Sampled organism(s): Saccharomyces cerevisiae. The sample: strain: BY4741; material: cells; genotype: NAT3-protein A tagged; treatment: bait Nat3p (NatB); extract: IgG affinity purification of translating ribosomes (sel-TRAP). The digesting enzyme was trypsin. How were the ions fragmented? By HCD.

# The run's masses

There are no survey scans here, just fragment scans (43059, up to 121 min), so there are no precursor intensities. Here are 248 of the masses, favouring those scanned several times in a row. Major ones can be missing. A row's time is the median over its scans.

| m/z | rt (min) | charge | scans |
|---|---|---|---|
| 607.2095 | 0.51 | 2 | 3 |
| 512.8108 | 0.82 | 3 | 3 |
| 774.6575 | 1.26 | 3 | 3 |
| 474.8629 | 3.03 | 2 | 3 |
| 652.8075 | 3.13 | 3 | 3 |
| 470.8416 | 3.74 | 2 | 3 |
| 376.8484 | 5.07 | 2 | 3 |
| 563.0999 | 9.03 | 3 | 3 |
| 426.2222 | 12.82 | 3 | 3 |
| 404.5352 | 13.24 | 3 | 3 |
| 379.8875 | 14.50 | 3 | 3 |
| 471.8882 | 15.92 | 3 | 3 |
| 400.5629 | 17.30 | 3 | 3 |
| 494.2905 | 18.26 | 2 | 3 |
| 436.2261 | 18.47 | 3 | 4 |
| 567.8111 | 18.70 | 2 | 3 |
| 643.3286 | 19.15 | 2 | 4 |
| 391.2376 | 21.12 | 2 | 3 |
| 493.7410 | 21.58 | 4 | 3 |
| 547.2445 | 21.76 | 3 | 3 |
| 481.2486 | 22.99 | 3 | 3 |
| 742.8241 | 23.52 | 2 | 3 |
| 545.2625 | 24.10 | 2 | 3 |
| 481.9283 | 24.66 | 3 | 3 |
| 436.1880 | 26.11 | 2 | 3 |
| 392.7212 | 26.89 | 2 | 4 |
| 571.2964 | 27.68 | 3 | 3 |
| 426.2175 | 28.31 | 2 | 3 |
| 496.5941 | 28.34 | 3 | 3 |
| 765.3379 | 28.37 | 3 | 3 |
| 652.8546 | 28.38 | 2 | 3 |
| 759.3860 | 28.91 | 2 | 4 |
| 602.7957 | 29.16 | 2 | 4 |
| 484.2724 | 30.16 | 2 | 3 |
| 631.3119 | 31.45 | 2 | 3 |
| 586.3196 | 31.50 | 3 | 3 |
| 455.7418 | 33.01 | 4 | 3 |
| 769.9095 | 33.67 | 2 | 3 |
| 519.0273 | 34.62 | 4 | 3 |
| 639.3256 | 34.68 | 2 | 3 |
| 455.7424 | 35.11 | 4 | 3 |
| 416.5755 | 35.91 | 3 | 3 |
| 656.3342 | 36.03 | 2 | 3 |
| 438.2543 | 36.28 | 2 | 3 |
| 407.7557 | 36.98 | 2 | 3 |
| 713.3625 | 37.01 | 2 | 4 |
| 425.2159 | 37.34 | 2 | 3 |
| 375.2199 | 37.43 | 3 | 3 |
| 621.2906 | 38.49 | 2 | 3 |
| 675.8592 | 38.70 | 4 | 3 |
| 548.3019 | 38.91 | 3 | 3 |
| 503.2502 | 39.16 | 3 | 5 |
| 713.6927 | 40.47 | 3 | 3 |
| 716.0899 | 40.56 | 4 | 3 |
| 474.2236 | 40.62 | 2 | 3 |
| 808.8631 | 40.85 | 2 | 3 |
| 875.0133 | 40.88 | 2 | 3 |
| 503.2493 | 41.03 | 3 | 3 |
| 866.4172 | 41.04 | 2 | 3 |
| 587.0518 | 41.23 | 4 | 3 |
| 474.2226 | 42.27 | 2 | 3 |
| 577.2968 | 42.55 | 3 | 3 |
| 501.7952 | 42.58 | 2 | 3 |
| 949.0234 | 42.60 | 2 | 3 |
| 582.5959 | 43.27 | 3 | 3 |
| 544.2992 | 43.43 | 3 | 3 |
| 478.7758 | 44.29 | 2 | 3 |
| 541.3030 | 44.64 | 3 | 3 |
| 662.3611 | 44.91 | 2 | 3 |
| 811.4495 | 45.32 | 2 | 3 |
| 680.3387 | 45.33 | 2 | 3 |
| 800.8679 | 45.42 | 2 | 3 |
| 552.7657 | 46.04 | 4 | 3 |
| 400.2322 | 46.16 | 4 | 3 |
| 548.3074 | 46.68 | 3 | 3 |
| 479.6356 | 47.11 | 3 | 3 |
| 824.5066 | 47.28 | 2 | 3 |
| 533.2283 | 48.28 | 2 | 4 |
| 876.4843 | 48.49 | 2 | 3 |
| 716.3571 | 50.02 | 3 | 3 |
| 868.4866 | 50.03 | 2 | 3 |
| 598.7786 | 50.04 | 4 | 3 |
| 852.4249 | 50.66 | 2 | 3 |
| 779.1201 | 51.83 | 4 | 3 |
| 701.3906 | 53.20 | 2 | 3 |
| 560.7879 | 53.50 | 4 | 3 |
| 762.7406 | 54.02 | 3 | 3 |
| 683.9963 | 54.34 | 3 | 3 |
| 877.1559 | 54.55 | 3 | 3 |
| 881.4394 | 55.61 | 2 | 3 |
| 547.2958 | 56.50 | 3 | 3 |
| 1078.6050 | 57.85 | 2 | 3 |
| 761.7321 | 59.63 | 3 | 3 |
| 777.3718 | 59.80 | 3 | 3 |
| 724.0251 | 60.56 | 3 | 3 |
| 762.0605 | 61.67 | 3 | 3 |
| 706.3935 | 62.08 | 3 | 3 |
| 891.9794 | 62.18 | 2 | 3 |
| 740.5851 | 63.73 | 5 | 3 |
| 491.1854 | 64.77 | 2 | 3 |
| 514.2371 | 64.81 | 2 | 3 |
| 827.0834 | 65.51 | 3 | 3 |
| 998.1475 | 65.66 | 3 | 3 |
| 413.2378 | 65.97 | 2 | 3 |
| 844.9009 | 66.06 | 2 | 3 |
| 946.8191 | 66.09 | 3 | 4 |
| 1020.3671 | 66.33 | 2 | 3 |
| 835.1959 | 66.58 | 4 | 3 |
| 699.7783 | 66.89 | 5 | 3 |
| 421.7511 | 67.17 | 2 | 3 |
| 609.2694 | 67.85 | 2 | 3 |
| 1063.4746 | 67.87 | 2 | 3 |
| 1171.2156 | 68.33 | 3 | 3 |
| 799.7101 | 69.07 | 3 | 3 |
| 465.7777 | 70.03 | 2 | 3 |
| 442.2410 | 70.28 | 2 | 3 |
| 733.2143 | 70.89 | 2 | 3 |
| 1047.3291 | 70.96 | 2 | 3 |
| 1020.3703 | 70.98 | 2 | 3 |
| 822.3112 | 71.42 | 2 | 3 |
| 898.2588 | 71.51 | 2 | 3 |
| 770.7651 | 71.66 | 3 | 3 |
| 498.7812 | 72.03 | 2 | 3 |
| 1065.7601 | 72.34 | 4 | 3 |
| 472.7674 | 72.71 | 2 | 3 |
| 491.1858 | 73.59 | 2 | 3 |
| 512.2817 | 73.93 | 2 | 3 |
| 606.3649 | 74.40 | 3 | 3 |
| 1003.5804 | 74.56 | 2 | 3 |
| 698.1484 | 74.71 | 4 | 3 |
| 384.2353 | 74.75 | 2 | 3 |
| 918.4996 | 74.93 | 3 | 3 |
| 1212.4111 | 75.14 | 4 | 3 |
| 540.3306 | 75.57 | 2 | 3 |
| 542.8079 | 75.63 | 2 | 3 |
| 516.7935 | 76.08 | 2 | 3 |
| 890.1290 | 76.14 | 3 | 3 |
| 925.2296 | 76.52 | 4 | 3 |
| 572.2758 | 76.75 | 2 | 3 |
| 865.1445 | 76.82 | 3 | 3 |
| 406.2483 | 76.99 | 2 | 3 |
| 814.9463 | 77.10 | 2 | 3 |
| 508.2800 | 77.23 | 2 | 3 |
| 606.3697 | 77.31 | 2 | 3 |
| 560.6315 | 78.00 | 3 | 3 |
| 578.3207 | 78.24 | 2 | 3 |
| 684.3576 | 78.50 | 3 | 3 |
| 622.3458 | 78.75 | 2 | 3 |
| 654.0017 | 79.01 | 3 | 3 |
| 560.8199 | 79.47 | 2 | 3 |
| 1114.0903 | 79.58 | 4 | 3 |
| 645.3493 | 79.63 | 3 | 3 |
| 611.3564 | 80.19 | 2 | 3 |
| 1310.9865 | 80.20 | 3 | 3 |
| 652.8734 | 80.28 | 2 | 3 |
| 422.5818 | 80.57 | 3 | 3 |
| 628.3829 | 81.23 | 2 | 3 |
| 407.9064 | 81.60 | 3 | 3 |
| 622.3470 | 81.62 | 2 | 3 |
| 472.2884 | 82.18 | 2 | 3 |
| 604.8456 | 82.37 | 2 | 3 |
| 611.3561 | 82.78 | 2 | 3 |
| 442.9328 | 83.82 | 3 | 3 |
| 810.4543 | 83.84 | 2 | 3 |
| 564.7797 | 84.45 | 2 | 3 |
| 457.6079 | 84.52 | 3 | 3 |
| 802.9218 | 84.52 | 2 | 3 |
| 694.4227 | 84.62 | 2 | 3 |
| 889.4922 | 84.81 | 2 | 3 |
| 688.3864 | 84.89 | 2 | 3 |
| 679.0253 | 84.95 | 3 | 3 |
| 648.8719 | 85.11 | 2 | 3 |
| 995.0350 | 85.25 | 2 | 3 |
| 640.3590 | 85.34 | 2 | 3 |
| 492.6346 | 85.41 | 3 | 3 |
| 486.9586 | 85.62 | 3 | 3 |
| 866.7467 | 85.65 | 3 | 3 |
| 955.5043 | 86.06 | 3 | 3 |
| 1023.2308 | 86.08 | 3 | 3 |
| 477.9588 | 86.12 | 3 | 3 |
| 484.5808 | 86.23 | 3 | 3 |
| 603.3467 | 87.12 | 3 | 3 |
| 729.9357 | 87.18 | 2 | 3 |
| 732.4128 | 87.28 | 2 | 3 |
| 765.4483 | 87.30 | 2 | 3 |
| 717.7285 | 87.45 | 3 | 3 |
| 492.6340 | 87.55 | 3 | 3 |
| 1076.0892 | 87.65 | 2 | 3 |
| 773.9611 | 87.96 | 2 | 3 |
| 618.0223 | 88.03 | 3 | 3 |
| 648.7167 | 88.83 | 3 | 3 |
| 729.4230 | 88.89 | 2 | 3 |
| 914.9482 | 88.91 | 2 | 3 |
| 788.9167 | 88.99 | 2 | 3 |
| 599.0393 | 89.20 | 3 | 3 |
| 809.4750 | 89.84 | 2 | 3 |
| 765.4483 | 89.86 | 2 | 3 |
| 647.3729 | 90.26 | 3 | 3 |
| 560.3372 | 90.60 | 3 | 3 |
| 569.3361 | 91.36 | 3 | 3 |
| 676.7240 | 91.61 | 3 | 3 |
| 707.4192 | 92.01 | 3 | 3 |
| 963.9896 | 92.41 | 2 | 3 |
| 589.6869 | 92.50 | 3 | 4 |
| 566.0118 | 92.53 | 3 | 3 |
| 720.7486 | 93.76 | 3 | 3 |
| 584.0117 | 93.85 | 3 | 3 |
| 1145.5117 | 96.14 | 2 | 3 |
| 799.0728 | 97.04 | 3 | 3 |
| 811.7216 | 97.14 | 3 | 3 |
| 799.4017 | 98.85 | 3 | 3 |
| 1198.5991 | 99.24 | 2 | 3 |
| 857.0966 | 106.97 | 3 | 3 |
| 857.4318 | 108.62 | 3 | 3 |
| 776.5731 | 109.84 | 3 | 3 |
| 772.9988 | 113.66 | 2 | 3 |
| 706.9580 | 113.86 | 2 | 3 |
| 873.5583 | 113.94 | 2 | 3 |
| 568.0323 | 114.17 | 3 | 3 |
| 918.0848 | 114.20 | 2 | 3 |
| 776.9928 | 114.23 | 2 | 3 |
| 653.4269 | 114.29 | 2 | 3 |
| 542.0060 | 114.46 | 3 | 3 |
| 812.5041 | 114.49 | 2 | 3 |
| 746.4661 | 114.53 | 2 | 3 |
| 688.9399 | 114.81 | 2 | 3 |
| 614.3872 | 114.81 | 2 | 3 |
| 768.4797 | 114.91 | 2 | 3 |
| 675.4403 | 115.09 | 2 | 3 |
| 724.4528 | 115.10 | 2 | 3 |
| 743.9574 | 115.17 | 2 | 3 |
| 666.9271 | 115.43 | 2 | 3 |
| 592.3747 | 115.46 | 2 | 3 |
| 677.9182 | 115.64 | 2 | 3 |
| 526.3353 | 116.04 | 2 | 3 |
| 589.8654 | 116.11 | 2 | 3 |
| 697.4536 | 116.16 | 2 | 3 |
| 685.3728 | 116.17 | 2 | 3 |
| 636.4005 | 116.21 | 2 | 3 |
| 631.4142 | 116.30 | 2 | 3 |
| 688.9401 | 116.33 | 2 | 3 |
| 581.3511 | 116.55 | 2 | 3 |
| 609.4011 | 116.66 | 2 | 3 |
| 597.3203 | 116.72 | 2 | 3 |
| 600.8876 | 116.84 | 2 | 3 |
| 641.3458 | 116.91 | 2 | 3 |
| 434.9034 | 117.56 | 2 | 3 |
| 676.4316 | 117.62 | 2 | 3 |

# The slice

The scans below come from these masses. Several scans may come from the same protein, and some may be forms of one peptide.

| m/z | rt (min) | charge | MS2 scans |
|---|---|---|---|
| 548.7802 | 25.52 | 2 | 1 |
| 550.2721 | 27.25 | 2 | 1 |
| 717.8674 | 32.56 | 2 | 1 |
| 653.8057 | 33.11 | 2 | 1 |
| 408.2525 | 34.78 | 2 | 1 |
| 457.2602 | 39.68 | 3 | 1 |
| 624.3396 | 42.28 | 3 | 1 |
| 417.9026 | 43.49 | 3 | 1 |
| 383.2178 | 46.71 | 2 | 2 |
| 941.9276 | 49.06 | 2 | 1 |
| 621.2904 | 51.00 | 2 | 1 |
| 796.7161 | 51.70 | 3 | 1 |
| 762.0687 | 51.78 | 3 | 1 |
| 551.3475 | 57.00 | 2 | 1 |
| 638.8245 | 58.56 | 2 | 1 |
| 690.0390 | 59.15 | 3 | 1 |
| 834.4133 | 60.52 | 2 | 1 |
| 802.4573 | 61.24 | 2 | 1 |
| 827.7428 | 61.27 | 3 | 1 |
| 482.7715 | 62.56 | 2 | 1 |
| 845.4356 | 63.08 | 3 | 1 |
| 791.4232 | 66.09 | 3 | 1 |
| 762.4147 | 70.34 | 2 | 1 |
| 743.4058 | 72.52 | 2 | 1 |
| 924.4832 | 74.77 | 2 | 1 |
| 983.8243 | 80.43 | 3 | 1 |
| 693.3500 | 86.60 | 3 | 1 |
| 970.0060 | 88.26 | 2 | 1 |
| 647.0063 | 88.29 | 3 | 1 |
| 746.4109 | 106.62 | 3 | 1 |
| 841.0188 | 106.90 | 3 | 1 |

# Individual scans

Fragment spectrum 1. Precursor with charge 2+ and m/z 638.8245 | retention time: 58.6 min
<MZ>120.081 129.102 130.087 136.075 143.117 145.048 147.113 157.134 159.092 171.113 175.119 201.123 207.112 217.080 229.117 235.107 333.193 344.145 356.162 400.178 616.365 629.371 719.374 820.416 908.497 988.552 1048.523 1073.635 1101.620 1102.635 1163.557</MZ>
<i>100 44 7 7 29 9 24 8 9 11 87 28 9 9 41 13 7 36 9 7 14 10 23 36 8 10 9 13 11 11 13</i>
First choice: LDDLTGLSEWK (confidence 0.99)
Source protein: Triacylglycerol lipase 5 (TGL5, Q12043)
Fragment matches: 129.102 [y1-H2O], 130.087 [y1-NH3], 147.113 [y1], 159.092 [Imm-W], 201.123 [a2], 229.117 [b2], 333.193 [y2], 344.145 [b3], 719.374 [y6], 820.416 [y7], 1048.523 [y9], 1163.557 [y10]

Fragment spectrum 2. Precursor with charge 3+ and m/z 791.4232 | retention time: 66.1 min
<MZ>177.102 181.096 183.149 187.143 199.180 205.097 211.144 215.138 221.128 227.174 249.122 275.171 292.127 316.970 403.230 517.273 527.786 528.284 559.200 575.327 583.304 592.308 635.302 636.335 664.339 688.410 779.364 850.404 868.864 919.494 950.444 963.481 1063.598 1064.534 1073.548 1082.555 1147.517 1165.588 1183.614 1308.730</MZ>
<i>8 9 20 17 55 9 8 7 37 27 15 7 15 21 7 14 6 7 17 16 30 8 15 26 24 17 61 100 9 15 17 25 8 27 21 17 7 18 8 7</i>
First choice: LLPILNHLSSGYTIADFNQQK (confidence 0.90)
Source protein: DNA primase large subunit (PRI2, P20457)
Fragment matches: 183.149 [int. LP-CO], 187.143 [int. TI-CO], 199.180 [a2], 211.144 [int. LP], 215.138 [int. TI], 227.174 [b2], 275.171 [y2], 403.230 [y3], 517.273 [y4], 575.327 [int. PILNH], 664.339 [y5], 688.410 [int. PILNHL], 779.364 [y6], 850.404 [y7], 919.494 [b17-H2O++], 963.481 [y8], 1064.534 [y9], 1073.548 [y19++], 1308.730 [b12]

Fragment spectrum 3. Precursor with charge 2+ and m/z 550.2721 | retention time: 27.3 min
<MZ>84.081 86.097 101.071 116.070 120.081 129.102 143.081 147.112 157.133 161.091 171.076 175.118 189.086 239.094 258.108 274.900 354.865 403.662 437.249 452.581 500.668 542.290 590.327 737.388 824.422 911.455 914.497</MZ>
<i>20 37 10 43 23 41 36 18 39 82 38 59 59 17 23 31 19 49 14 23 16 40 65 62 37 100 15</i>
First choice: STSSFSNLTR (confidence 0.99)
Source protein: Kinesin-like protein KIP2 (KIP2, P28743)
Fragment matches: 86.097 [Imm-L/I], 120.081 [Imm-F], 161.091 [a2], 171.076 [b2-H2O], 175.118 [y1], 189.086 [b2], 258.108 [b3-H2O], 590.327 [y5], 737.388 [y6], 824.422 [y7], 911.455 [y8]

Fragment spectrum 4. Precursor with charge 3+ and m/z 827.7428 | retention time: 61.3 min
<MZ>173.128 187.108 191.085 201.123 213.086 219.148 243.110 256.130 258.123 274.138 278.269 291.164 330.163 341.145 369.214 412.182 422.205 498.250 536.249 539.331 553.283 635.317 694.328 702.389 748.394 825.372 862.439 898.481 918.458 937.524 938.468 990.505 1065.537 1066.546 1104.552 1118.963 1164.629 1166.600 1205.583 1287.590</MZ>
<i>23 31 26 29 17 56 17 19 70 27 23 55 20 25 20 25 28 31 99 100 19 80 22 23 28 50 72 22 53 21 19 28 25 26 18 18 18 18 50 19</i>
First choice: SVSLELSSIDSSATNQNLVNMGSK (confidence 0.90)
Source protein: tRNA (adenine(58)-N(1))-methyltransferase non-catalytic subunit TRM6 (GCD10, P41814)
Fragment matches: 173.128 [int. SL-CO], 187.108 [b2], 201.123 [int. SL], 243.110 [int. NQ], 256.130 [b3-H2O], 274.138 [b3], 291.164 [y3], 330.163 [int. SLE], 369.214 [b4-H2O], 422.205 [y4], 498.250 [b5-H2O], 536.249 [y5], 635.317 [y6], 748.394 [y7], 862.439 [y8], 898.481 [b9-H2O], 990.505 [y9], 1104.552 [y10], 1205.583 [b12]

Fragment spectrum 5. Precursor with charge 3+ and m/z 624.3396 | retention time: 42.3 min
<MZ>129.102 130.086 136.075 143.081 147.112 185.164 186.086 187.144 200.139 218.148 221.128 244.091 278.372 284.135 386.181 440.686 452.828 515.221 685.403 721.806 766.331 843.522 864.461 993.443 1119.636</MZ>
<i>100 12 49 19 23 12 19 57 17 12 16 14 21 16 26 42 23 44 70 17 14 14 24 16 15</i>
First choice: none found

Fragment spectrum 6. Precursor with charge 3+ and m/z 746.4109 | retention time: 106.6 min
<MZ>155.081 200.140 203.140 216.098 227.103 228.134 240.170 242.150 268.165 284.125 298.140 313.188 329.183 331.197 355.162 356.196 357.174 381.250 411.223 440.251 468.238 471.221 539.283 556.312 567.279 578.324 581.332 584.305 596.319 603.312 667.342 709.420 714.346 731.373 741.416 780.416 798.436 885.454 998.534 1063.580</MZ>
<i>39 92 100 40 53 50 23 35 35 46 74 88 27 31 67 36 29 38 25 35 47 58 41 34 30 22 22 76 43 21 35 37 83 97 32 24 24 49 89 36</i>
First choice: NLQDLFPGIISQLGPEAIQAL (confidence 0.99)
Source protein: Nascent polypeptide-associated complex subunit beta-1 (EGD1, Q02642)
Fragment matches: 155.081 [int. PG], 200.140 [a2], 203.140 [y2], 216.098 [int. SQ], 227.103 [int. PE], 228.134 [b2], 242.150 [int. LQ], 268.165 [int. PGI], 284.125 [int. GPE], 298.140 [int. PEA], 313.188 [y3-H2O], 329.183 [int. ISQ], 331.197 [y3], 355.162 [int. GPEA], 356.196 [b3], 381.250 [int. PGII], 411.223 [int. PEAI], 471.221 [b4], 539.283 [int. PEAIQ], 556.312 [a5], 567.279 [b5-NH3], 584.305 [b5], 714.346 [b6-NH3], 731.373 [b6], 741.416 [y7], 798.436 [y8], 885.454 [b8], 998.534 [b9]

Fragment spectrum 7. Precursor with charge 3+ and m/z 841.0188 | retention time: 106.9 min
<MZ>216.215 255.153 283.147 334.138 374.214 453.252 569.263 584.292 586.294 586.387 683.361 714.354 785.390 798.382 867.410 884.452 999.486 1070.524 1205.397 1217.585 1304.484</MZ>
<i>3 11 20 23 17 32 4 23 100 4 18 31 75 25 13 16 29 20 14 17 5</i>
First choice: not identified

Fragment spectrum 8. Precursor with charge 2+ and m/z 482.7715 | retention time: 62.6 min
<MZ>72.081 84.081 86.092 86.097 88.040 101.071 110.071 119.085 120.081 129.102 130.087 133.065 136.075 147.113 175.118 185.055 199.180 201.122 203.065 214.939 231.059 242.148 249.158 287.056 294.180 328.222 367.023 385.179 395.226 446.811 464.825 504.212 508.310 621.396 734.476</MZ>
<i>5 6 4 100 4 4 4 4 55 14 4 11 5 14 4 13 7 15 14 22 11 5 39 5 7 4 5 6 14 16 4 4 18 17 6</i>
First choice: DDLLLTFK (confidence 0.99)
Source protein: C-22 sterol desaturase ERG5 (ERG5, P54781)
Fragment matches: 84.081 [Imm-K-NH3], 86.097 [Imm-L/I], 88.040 [a1], 120.081 [Imm-F], 129.102 [y1-H2O], 130.087 [y1-NH3], 147.113 [y1], 203.065 [a2], 231.059 [b2], 294.180 [y2], 328.222 [int. LLT], 395.226 [y3], 508.310 [y4], 621.396 [y5], 734.476 [y6]

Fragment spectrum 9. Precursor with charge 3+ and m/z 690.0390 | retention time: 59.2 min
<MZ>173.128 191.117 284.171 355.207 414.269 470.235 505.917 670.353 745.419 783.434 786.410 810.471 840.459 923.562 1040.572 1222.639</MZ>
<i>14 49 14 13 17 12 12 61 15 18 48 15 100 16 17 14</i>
First choice: AFDKPLNLESLGISLDAHK (confidence 0.90)
Source protein: RNA-binding protein NAB6 (NAB6, Q03735)
Fragment matches: 191.117 [a2], 284.171 [y2], 355.207 [y3], 470.235 [y4], 670.353 [y6], 783.434 [y7], 786.410 [b7], 840.459 [y8], 1040.572 [y10]

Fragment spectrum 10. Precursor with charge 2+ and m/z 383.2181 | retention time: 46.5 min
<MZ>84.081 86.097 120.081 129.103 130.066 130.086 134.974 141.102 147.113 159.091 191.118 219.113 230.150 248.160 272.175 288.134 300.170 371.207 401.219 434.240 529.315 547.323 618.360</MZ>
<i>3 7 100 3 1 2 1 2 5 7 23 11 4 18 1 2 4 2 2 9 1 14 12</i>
First choice: FAKNGTK (confidence 0.70)
Source protein: Homoserine kinase (THR1, A6ZST1), if the peptide is right
Fragment matches: 84.081 [Imm-K-NH3], 120.081 [Imm-F], 129.103 [y1-H2O], 130.086 [y1-NH3], 147.113 [y1], 191.118 [a2], 219.113 [b2], 230.150 [y2-H2O], 248.160 [y2], 401.219 [y4-H2O], 547.323 [y5], 618.360 [y6]

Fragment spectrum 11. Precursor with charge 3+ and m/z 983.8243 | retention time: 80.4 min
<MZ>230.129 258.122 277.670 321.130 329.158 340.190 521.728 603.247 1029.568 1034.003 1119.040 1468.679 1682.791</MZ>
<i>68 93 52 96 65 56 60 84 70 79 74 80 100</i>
First choice: WAAEALAGLAEAIDVDQTHSLADESPLR (confidence 0.60)
Source protein: Anaphase-promoting complex subunit CDC23 (CDC23, P16522), if the peptide is right
Fragment matches: 230.129 [a2], 258.122 [b2], 329.158 [b3], 1034.003 [y19++], 1119.040 [y21++], 1468.679 [y13], 1682.791 [y15]

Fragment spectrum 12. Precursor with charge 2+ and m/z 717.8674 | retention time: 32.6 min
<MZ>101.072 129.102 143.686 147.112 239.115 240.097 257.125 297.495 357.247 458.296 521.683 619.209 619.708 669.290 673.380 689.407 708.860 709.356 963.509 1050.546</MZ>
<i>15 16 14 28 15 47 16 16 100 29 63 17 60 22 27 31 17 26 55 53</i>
First choice: QQQSSSMSITPIK (confidence 0.99)
Source protein: DNA polymerase epsilon subunit B (DPB2, P24482)
Fragment matches: 101.072 [a1], 129.102 [y1-H2O], 147.112 [y1], 239.115 [b2-H2O], 240.097 [b2-NH3], 257.125 [b2], 357.247 [y3], 458.296 [y4], 708.860 [prec-H2O++], 709.356 [prec-NH3++], 963.509 [y9], 1050.546 [y10]

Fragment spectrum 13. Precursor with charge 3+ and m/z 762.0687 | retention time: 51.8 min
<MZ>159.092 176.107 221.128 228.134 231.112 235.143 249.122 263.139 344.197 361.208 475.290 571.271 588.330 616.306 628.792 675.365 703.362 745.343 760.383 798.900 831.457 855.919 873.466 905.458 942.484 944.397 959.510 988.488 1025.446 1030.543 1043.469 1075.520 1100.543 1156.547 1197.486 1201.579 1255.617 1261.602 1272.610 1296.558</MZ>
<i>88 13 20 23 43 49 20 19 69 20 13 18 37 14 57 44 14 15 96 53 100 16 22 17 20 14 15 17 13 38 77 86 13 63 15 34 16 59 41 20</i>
First choice: FTILVNPNIATNQTSHSLADK (confidence 0.90)
Source protein: Carbamoyl phosphate synthase arginine-specific large chain (CPA2, P03965)
Fragment matches: 221.128 [a2], 231.112 [b2-H2O], 249.122 [b2], 344.197 [b3-H2O], 475.290 [b4], 798.900 [y15++], 855.919 [y16++], 905.458 [y17++], 1100.543 [y10], 1201.579 [y11], 1272.610 [y12]

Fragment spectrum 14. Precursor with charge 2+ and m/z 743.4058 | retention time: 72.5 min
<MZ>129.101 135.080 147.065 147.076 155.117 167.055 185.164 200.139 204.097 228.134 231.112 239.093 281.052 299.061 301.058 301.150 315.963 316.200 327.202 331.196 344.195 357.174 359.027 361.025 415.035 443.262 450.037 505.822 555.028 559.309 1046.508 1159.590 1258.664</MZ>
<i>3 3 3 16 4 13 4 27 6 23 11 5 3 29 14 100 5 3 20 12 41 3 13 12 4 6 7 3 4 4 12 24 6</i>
First choice: NLVLDMIQLDPSK (confidence 0.90)
Source protein: Serine/threonine-protein kinase VPS15 (VPS15, P22219)
Fragment matches: 129.101 [y1-H2O], 200.139 [a2], 228.134 [b2], 327.202 [b3], 331.196 [y3], 357.174 [int. QLD], 559.309 [y5], 1046.508 [y9], 1159.590 [y10], 1258.664 [y11]

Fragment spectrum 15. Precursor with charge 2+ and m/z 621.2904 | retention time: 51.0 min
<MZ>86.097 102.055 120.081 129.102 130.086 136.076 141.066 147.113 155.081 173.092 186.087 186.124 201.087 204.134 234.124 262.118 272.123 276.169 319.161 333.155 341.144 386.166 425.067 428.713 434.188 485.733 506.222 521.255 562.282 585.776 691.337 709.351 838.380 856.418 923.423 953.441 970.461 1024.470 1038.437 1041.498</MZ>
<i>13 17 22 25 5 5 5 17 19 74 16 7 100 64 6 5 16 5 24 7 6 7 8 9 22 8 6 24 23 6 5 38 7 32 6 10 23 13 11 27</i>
First choice: AEANFFKDDGK (confidence 0.90)
Source protein: Nascent polypeptide-associated complex subunit beta-1 (EGD1, Q02642)
Fragment matches: 102.055 [Imm-E], 120.081 [Imm-F], 129.102 [y1-H2O], 130.086 [y1-NH3], 147.113 [y1], 173.092 [a2], 186.087 [int. AN], 186.124 [y2-H2O], 201.087 [b2], 204.134 [y2], 234.124 [int. NF-CO], 262.118 [int. NF], 272.123 [b3], 276.169 [int. FK], 319.161 [y3], 333.155 [int. ANF], 386.166 [b4], 428.713 [y7++], 434.188 [y4], 485.733 [y8++], 506.222 [int. FKDD], 521.255 [y9++], 562.282 [y5], 585.776 [y10++], 691.337 [y6-H2O], 709.351 [y6], 856.418 [y7], 923.423 [b8], 953.441 [y8-NH3], 970.461 [y8], 1024.470 [y9-NH3], 1041.498 [y9]

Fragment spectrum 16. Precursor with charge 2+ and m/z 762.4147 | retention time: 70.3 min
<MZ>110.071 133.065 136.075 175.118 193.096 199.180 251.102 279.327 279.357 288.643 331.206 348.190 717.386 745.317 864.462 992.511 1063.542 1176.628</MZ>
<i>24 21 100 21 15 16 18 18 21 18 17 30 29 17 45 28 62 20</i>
First choice: LAYLAQFVSQIDR (confidence 0.99)
Source protein: Anaphase-promoting complex subunit CDC23 (CDC23, P16522)
Fragment matches: 136.075 [Imm-Y], 175.118 [y1], 348.190 [b3], 717.386 [y6], 864.462 [y7], 992.511 [y8], 1063.542 [y9], 1176.628 [y10]

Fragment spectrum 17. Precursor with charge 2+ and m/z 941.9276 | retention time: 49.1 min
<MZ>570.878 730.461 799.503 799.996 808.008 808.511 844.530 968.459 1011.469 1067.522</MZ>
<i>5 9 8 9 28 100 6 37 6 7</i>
First choice: IEDEEEAVGMSQLNYR (confidence 0.60)
Source protein: RNA-binding protein NAB6 (NAB6, Q03735), if the peptide is right
Fragment matches: 968.459 [y8], 1067.522 [y9]

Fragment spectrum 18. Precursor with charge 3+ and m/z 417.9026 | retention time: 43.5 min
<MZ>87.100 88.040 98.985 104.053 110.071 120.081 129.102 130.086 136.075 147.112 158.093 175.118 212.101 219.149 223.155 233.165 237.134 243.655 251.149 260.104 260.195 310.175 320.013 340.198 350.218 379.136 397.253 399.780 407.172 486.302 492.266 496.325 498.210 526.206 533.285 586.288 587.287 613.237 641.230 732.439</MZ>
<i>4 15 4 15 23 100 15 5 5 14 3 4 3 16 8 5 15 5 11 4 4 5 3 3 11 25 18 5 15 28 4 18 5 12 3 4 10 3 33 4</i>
First choice: MQFIFVPNKK (confidence 0.99)
Source protein: DNA polymerase epsilon subunit B (DPB2, P24482)
Fragment matches: 104.053 [Imm-M], 120.081 [Imm-F], 129.102 [y1-H2O], 130.086 [y1-NH3], 147.112 [y1], 243.655 [y4++], 260.104 [b2], 340.198 [int. PNK], 407.172 [b3], 486.302 [y4], 732.439 [y6]

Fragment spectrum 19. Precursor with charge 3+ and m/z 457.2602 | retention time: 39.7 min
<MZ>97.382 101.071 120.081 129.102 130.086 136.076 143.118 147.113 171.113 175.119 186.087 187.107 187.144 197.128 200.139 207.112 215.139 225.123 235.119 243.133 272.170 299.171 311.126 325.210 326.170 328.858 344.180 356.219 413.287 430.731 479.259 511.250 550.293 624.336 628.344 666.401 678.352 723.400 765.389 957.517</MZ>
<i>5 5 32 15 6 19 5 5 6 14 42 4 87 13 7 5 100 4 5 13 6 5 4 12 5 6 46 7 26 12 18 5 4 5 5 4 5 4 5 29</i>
First choice: LGQLPHVLNYSK selected as M+1 (confidence 0.99)
Source protein: Serine/threonine-protein kinase VPS15 (VPS15, P22219)
Fragment matches: 101.071 [Imm-Q], 129.102 [y1-H2O], 130.086 [y1-NH3], 136.076 [Imm-Y], 143.118 [a2], 147.113 [y1], 171.113 [b2], 299.171 [b3], 430.731 [y7++], 479.259 [y8++], 511.250 [y4], 624.336 [y5], 628.344 [y11++], 723.400 [y6], 957.517 [y8]

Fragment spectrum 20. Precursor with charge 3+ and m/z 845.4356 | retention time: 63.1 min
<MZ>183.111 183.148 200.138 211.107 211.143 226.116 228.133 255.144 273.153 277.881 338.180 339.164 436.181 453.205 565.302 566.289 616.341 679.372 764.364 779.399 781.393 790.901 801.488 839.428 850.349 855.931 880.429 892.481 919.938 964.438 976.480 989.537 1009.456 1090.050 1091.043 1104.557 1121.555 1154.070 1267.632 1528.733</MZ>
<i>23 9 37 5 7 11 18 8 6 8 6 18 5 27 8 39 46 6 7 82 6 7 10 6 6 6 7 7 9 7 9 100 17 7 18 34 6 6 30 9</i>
First choice: QVQNLLEEANKYDPIYGSSLPR (confidence 0.99)
Source protein: Histone-lysine N-methyltransferase, H3 lysine-79 specific (DOT1, Q04089)
Fragment matches: 183.148 [int. PI-CO], 200.138 [a2], 211.107 [b2-NH3], 211.143 [int. PI], 228.133 [b2], 255.144 [y2-NH3], 338.180 [b3-H2O], 339.164 [b3-NH3], 453.205 [b4-NH3], 565.302 [b5-H2O], 566.289 [b5-NH3], 616.341 [y6], 679.372 [b6-NH3], 764.364 [b13-H2O++], 779.399 [y7], 790.901 [y14++], 839.428 [prec-H2O+++], 892.481 [y8], 919.938 [y16++], 976.480 [y17++], 989.537 [y9], 1090.050 [y19++], 1104.557 [y10], 1121.555 [b10-H2O], 1154.070 [y20++], 1267.632 [y11], 1528.733 [b13-NH3]

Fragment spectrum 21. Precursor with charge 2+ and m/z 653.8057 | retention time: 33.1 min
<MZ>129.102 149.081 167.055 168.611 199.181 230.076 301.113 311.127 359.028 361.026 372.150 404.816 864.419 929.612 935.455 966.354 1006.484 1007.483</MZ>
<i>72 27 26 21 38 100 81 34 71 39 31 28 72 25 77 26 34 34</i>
First choice: NDAAAETMNTLR (confidence 0.90)
Source protein: Kinesin-like protein KIP2 (KIP2, P28743)
Fragment matches: 230.076 [b2], 301.113 [b3], 372.150 [b4], 864.419 [y7], 935.455 [y8], 1006.484 [y9], 1007.483 [y9 isotope]

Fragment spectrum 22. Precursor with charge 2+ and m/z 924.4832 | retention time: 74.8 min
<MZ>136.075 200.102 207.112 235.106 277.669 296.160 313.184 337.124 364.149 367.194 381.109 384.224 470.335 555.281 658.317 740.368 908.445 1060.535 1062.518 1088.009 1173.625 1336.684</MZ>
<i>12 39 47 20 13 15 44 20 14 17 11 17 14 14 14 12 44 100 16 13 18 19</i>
First choice: QALAQYLPSLEQIMDK (confidence 0.90)
Source protein: C-22 sterol desaturase ERG5 (ERG5, P54781)
Fragment matches: 136.075 [Imm-Y], 200.102 [b2], 296.160 [b3-NH3], 313.184 [b3], 367.194 [b4-NH3], 384.224 [b4], 555.281 [int. PSLEQ], 658.317 [b6-NH3], 1060.535 [y9], 1173.625 [y10], 1336.684 [y11]

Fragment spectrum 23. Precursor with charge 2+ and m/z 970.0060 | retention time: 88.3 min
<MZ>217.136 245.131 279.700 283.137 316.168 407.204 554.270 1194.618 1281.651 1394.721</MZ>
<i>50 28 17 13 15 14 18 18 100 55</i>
First choice: MLATQLSLDDLALFMTR (confidence 0.90)
Source protein: Bud site selection protein 22 (BUD22, Q04347)
Fragment matches: 217.136 [a2], 245.131 [b2], 316.168 [b3], 407.204 [y3], 554.270 [y4], 1194.618 [y10], 1281.651 [y11], 1394.721 [y12]

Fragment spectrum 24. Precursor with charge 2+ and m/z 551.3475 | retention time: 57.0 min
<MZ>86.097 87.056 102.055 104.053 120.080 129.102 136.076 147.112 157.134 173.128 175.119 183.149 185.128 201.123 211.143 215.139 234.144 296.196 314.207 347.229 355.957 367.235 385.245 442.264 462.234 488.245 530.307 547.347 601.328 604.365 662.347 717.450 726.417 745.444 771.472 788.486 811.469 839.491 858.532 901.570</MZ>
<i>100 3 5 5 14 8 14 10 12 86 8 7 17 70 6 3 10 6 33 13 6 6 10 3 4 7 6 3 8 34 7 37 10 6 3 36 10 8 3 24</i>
First choice: SLLALGTVISK (confidence 0.99)
Source protein: Kinesin-like protein KIP2 (KIP2, P28743)
Fragment matches: 86.097 [Imm-L/I], 129.102 [y1-H2O], 147.112 [y1], 157.134 [int. LA-CO], 173.128 [a2], 185.128 [int. LA], 201.123 [b2], 234.144 [y2], 296.196 [b3-H2O], 314.207 [b3], 347.229 [y3], 367.235 [b4-H2O], 385.245 [b4], 547.347 [y5], 604.365 [y6], 717.450 [y7], 788.486 [y8], 901.570 [y9]

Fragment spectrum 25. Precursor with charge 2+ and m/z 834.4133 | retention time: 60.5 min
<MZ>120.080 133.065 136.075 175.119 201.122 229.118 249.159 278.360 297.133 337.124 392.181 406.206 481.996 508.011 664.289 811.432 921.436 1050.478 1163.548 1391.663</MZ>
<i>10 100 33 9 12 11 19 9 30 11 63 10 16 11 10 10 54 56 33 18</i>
First choice: IYDLLESGLEESGSR (confidence 0.99)
Source protein: Kinesin-like protein KIP2 (KIP2, P28743)
Fragment matches: 136.075 [Imm-Y], 175.119 [y1], 201.122 [int. DL-CO], 229.118 [int. DL], 249.159 [a2], 392.181 [b3], 406.206 [y4], 664.289 [y6], 921.436 [y9], 1050.478 [y10], 1163.548 [y11], 1391.663 [y13]

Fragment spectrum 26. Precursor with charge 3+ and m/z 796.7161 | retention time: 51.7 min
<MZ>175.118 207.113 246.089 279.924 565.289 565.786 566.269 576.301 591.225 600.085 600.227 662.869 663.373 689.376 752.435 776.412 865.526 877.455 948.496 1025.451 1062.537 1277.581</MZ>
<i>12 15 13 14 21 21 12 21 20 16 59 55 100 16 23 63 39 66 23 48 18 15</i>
First choice: FSGGQTHFYPGFNATSLNDVTK (confidence 0.90)
Source protein: SED5-binding protein 2 (SFB2, P53953)
Fragment matches: 207.113 [a2], 576.301 [y5], 689.376 [y6], 776.412 [y7], 877.455 [y8], 948.496 [y9], 1025.451 [b9], 1062.537 [y10]

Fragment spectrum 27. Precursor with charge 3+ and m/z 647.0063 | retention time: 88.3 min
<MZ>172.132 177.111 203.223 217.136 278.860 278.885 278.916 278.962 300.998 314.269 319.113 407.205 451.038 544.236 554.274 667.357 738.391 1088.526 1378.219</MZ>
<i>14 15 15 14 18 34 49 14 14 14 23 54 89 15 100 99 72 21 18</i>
First choice: MLATQLSLDDLALFMTR (confidence 0.90)
Source protein: Bud site selection protein 22 (BUD22, Q04347)
Fragment matches: 217.136 [a2], 407.205 [y3], 554.274 [y4], 667.357 [y5], 738.391 [y6], 1088.526 [b10]

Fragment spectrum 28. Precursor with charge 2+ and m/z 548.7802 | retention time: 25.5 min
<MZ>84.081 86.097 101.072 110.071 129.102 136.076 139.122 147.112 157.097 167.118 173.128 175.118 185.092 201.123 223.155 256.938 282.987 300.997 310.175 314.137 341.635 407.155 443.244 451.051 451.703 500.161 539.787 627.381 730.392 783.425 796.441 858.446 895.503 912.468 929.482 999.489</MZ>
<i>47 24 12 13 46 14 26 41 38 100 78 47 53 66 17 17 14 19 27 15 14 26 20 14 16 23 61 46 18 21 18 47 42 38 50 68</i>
First choice: PSESSVSIYK (confidence 0.99)
Source protein: Bud site selection protein 22 (BUD22, Q04347)
Fragment matches: 84.081 [Imm-K-NH3], 86.097 [Imm-L/I], 129.102 [y1-H2O], 136.076 [Imm-Y], 147.112 [y1], 157.097 [a2], 185.092 [b2], 310.175 [y2], 314.137 [b3], 783.425 [y7], 912.468 [y8], 999.489 [y9]

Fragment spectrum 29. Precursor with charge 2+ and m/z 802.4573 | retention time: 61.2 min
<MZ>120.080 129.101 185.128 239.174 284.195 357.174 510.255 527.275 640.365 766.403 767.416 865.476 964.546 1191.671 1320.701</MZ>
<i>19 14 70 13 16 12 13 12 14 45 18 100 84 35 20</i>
First choice: LAVENLVVNGTFVTK (confidence 0.99)
Source protein: 27S pre-rRNA (guanosine(2922)-2'-O)-methyltransferase (SPB1, P25582)
Fragment matches: 120.080 [Imm-F], 129.101 [y1-H2O], 185.128 [b2], 284.195 [b3], 357.174 [int. ENL], 510.255 [b5-NH3], 527.275 [b5], 640.365 [b6], 766.403 [y7], 865.476 [y8], 964.546 [y9], 1191.671 [y11], 1320.701 [y12]

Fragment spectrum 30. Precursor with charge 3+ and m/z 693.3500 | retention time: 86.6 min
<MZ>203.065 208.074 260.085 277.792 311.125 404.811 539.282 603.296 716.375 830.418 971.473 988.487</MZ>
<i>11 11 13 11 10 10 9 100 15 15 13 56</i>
First choice: SDGLSALAEFVGTNIGANWR (confidence 0.90)
Source protein: DNA polymerase epsilon subunit B (DPB2, P24482)
Fragment matches: 203.065 [b2], 260.085 [b3], 603.296 [y5], 716.375 [y6], 830.418 [y7], 971.473 [y9-NH3], 988.487 [y9]

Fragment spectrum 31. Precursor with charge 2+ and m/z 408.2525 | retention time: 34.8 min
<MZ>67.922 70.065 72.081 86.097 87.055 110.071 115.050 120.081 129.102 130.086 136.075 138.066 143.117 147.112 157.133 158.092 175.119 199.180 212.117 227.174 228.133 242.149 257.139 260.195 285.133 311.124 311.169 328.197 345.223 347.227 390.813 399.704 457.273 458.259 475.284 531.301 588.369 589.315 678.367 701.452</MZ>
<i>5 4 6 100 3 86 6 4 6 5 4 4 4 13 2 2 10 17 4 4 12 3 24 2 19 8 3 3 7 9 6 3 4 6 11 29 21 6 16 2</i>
First choice: GGLLQSIK (confidence 0.50) / GGILQSIK (confidence 0.50)
Source protein: RNA-binding protein NAB6 (NAB6, Q03735) (or a close relative)
Fragment matches (top candidate): 86.097 [Imm-L/I], 87.055 [a2], 115.050 [b2], 129.102 [y1-H2O], 130.086 [y1-NH3], 147.112 [y1], 199.180 [int. LL-CO], 227.174 [int. LL], 228.133 [b3], 242.149 [int. LQ], 260.195 [y2], 347.227 [y3], 457.273 [y4-H2O], 458.259 [y4-NH3], 475.284 [y4], 588.369 [y5], 701.452 [y6]

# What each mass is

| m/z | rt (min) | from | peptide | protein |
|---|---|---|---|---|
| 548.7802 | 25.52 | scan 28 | PSESSVSIYK | BUD22 |
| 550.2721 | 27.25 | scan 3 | STSSFSNLTR | KIP2 |
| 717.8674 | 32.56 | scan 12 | QQQSSSMSITPIK | DPB2 |
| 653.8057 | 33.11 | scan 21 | NDAAAETMNTLR | KIP2 |
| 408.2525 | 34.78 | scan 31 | GGLLQSIK (I or L uncertain) | NAB6 (or a close relative) |
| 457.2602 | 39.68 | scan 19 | LGQLPHVLNYSK selected as M+1 | VPS15 |
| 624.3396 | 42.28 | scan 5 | no label | - |
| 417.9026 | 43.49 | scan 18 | MQFIFVPNKK | DPB2 |
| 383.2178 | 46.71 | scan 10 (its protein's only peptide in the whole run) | FAKNGTK (uncertain) | THR1, if the peptide is right (rests on one peptide) |
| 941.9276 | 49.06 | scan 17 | IEDEEEAVGMSQLNYR (uncertain) | NAB6, if the peptide is right |
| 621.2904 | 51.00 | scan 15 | AEANFFKDDGK | EGD1 |
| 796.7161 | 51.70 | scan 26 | FSGGQTHFYPGFNATSLNDVTK | SFB2 |
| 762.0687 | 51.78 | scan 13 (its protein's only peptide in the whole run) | FTILVNPNIATNQTSHSLADK | CPA2 (rests on one peptide) |
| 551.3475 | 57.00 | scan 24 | SLLALGTVISK | KIP2 |
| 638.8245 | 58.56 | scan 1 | LDDLTGLSEWK | TGL5 |
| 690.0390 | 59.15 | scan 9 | AFDKPLNLESLGISLDAHK | NAB6 |
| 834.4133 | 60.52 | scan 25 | IYDLLESGLEESGSR | KIP2 |
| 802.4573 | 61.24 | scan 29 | LAVENLVVNGTFVTK | SPB1 |
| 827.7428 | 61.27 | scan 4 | SVSLELSSIDSSATNQNLVNMGSK | GCD10 |
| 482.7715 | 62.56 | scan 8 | DDLLLTFK | ERG5 |
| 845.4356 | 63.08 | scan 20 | QVQNLLEEANKYDPIYGSSLPR | DOT1 |
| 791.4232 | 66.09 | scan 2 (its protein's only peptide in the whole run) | LLPILNHLSSGYTIADFNQQK | PRI2 (rests on one peptide) |
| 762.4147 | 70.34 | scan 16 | LAYLAQFVSQIDR | CDC23 |
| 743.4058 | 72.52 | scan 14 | NLVLDMIQLDPSK | VPS15 |
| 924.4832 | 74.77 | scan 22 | QALAQYLPSLEQIMDK | ERG5 |
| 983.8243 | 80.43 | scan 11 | WAAEALAGLAEAIDVDQTHSLADESPLR (uncertain) | CDC23, if the peptide is right |
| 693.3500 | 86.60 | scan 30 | SDGLSALAEFVGTNIGANWR | DPB2 |
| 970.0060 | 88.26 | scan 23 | MLATQLSLDDLALFMTR | BUD22 |
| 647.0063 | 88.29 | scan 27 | MLATQLSLDDLALFMTR | BUD22 |
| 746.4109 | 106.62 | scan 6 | NLQDLFPGIISQLGPEAIQAL | EGD1 |
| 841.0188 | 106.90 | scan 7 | no label | - |

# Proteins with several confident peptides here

- Scans 3, 21, 24 and 25: 4 peptides of Kinesin-like protein KIP2 (KIP2, P28743). These scans cover residues 31-40, 258-272, 394-404 and 474-485 of its 706 residues.
- Scans 6 and 15: 2 peptides of Nascent polypeptide-associated complex subunit beta-1 (EGD1, Q02642). These scans cover residues 60-70 and 98-118 of its 157 residues.
- Scans 8 and 22: 2 peptides of C-22 sterol desaturase ERG5 (ERG5, P54781). These scans cover residues 173-188 and 520-527 of its 538 residues.
- Scans 9 and 31: 2 peptides of RNA-binding protein NAB6 (NAB6, Q03735). These scans cover residues 675-682 and 904-922 of its 1134 residues. 1 of the peptides could also come from a close relative. Scan 17 may belong here too.
- Scans 12, 18 and 30: 3 peptides of DNA polymerase epsilon subunit B (DPB2, P24482). These scans cover residues 35-54, 188-197 and 260-272 of its 689 residues.
- Scans 14 and 19: 2 peptides of Serine/threonine-protein kinase VPS15 (VPS15, P22219). These scans cover residues 79-90 and 272-284 of its 1454 residues.
- Scans 23, 27 and 28: 2 peptides of Bud site selection protein 22 (BUD22, Q04347). These scans cover residues 2-11 and 121-137 of its 519 residues.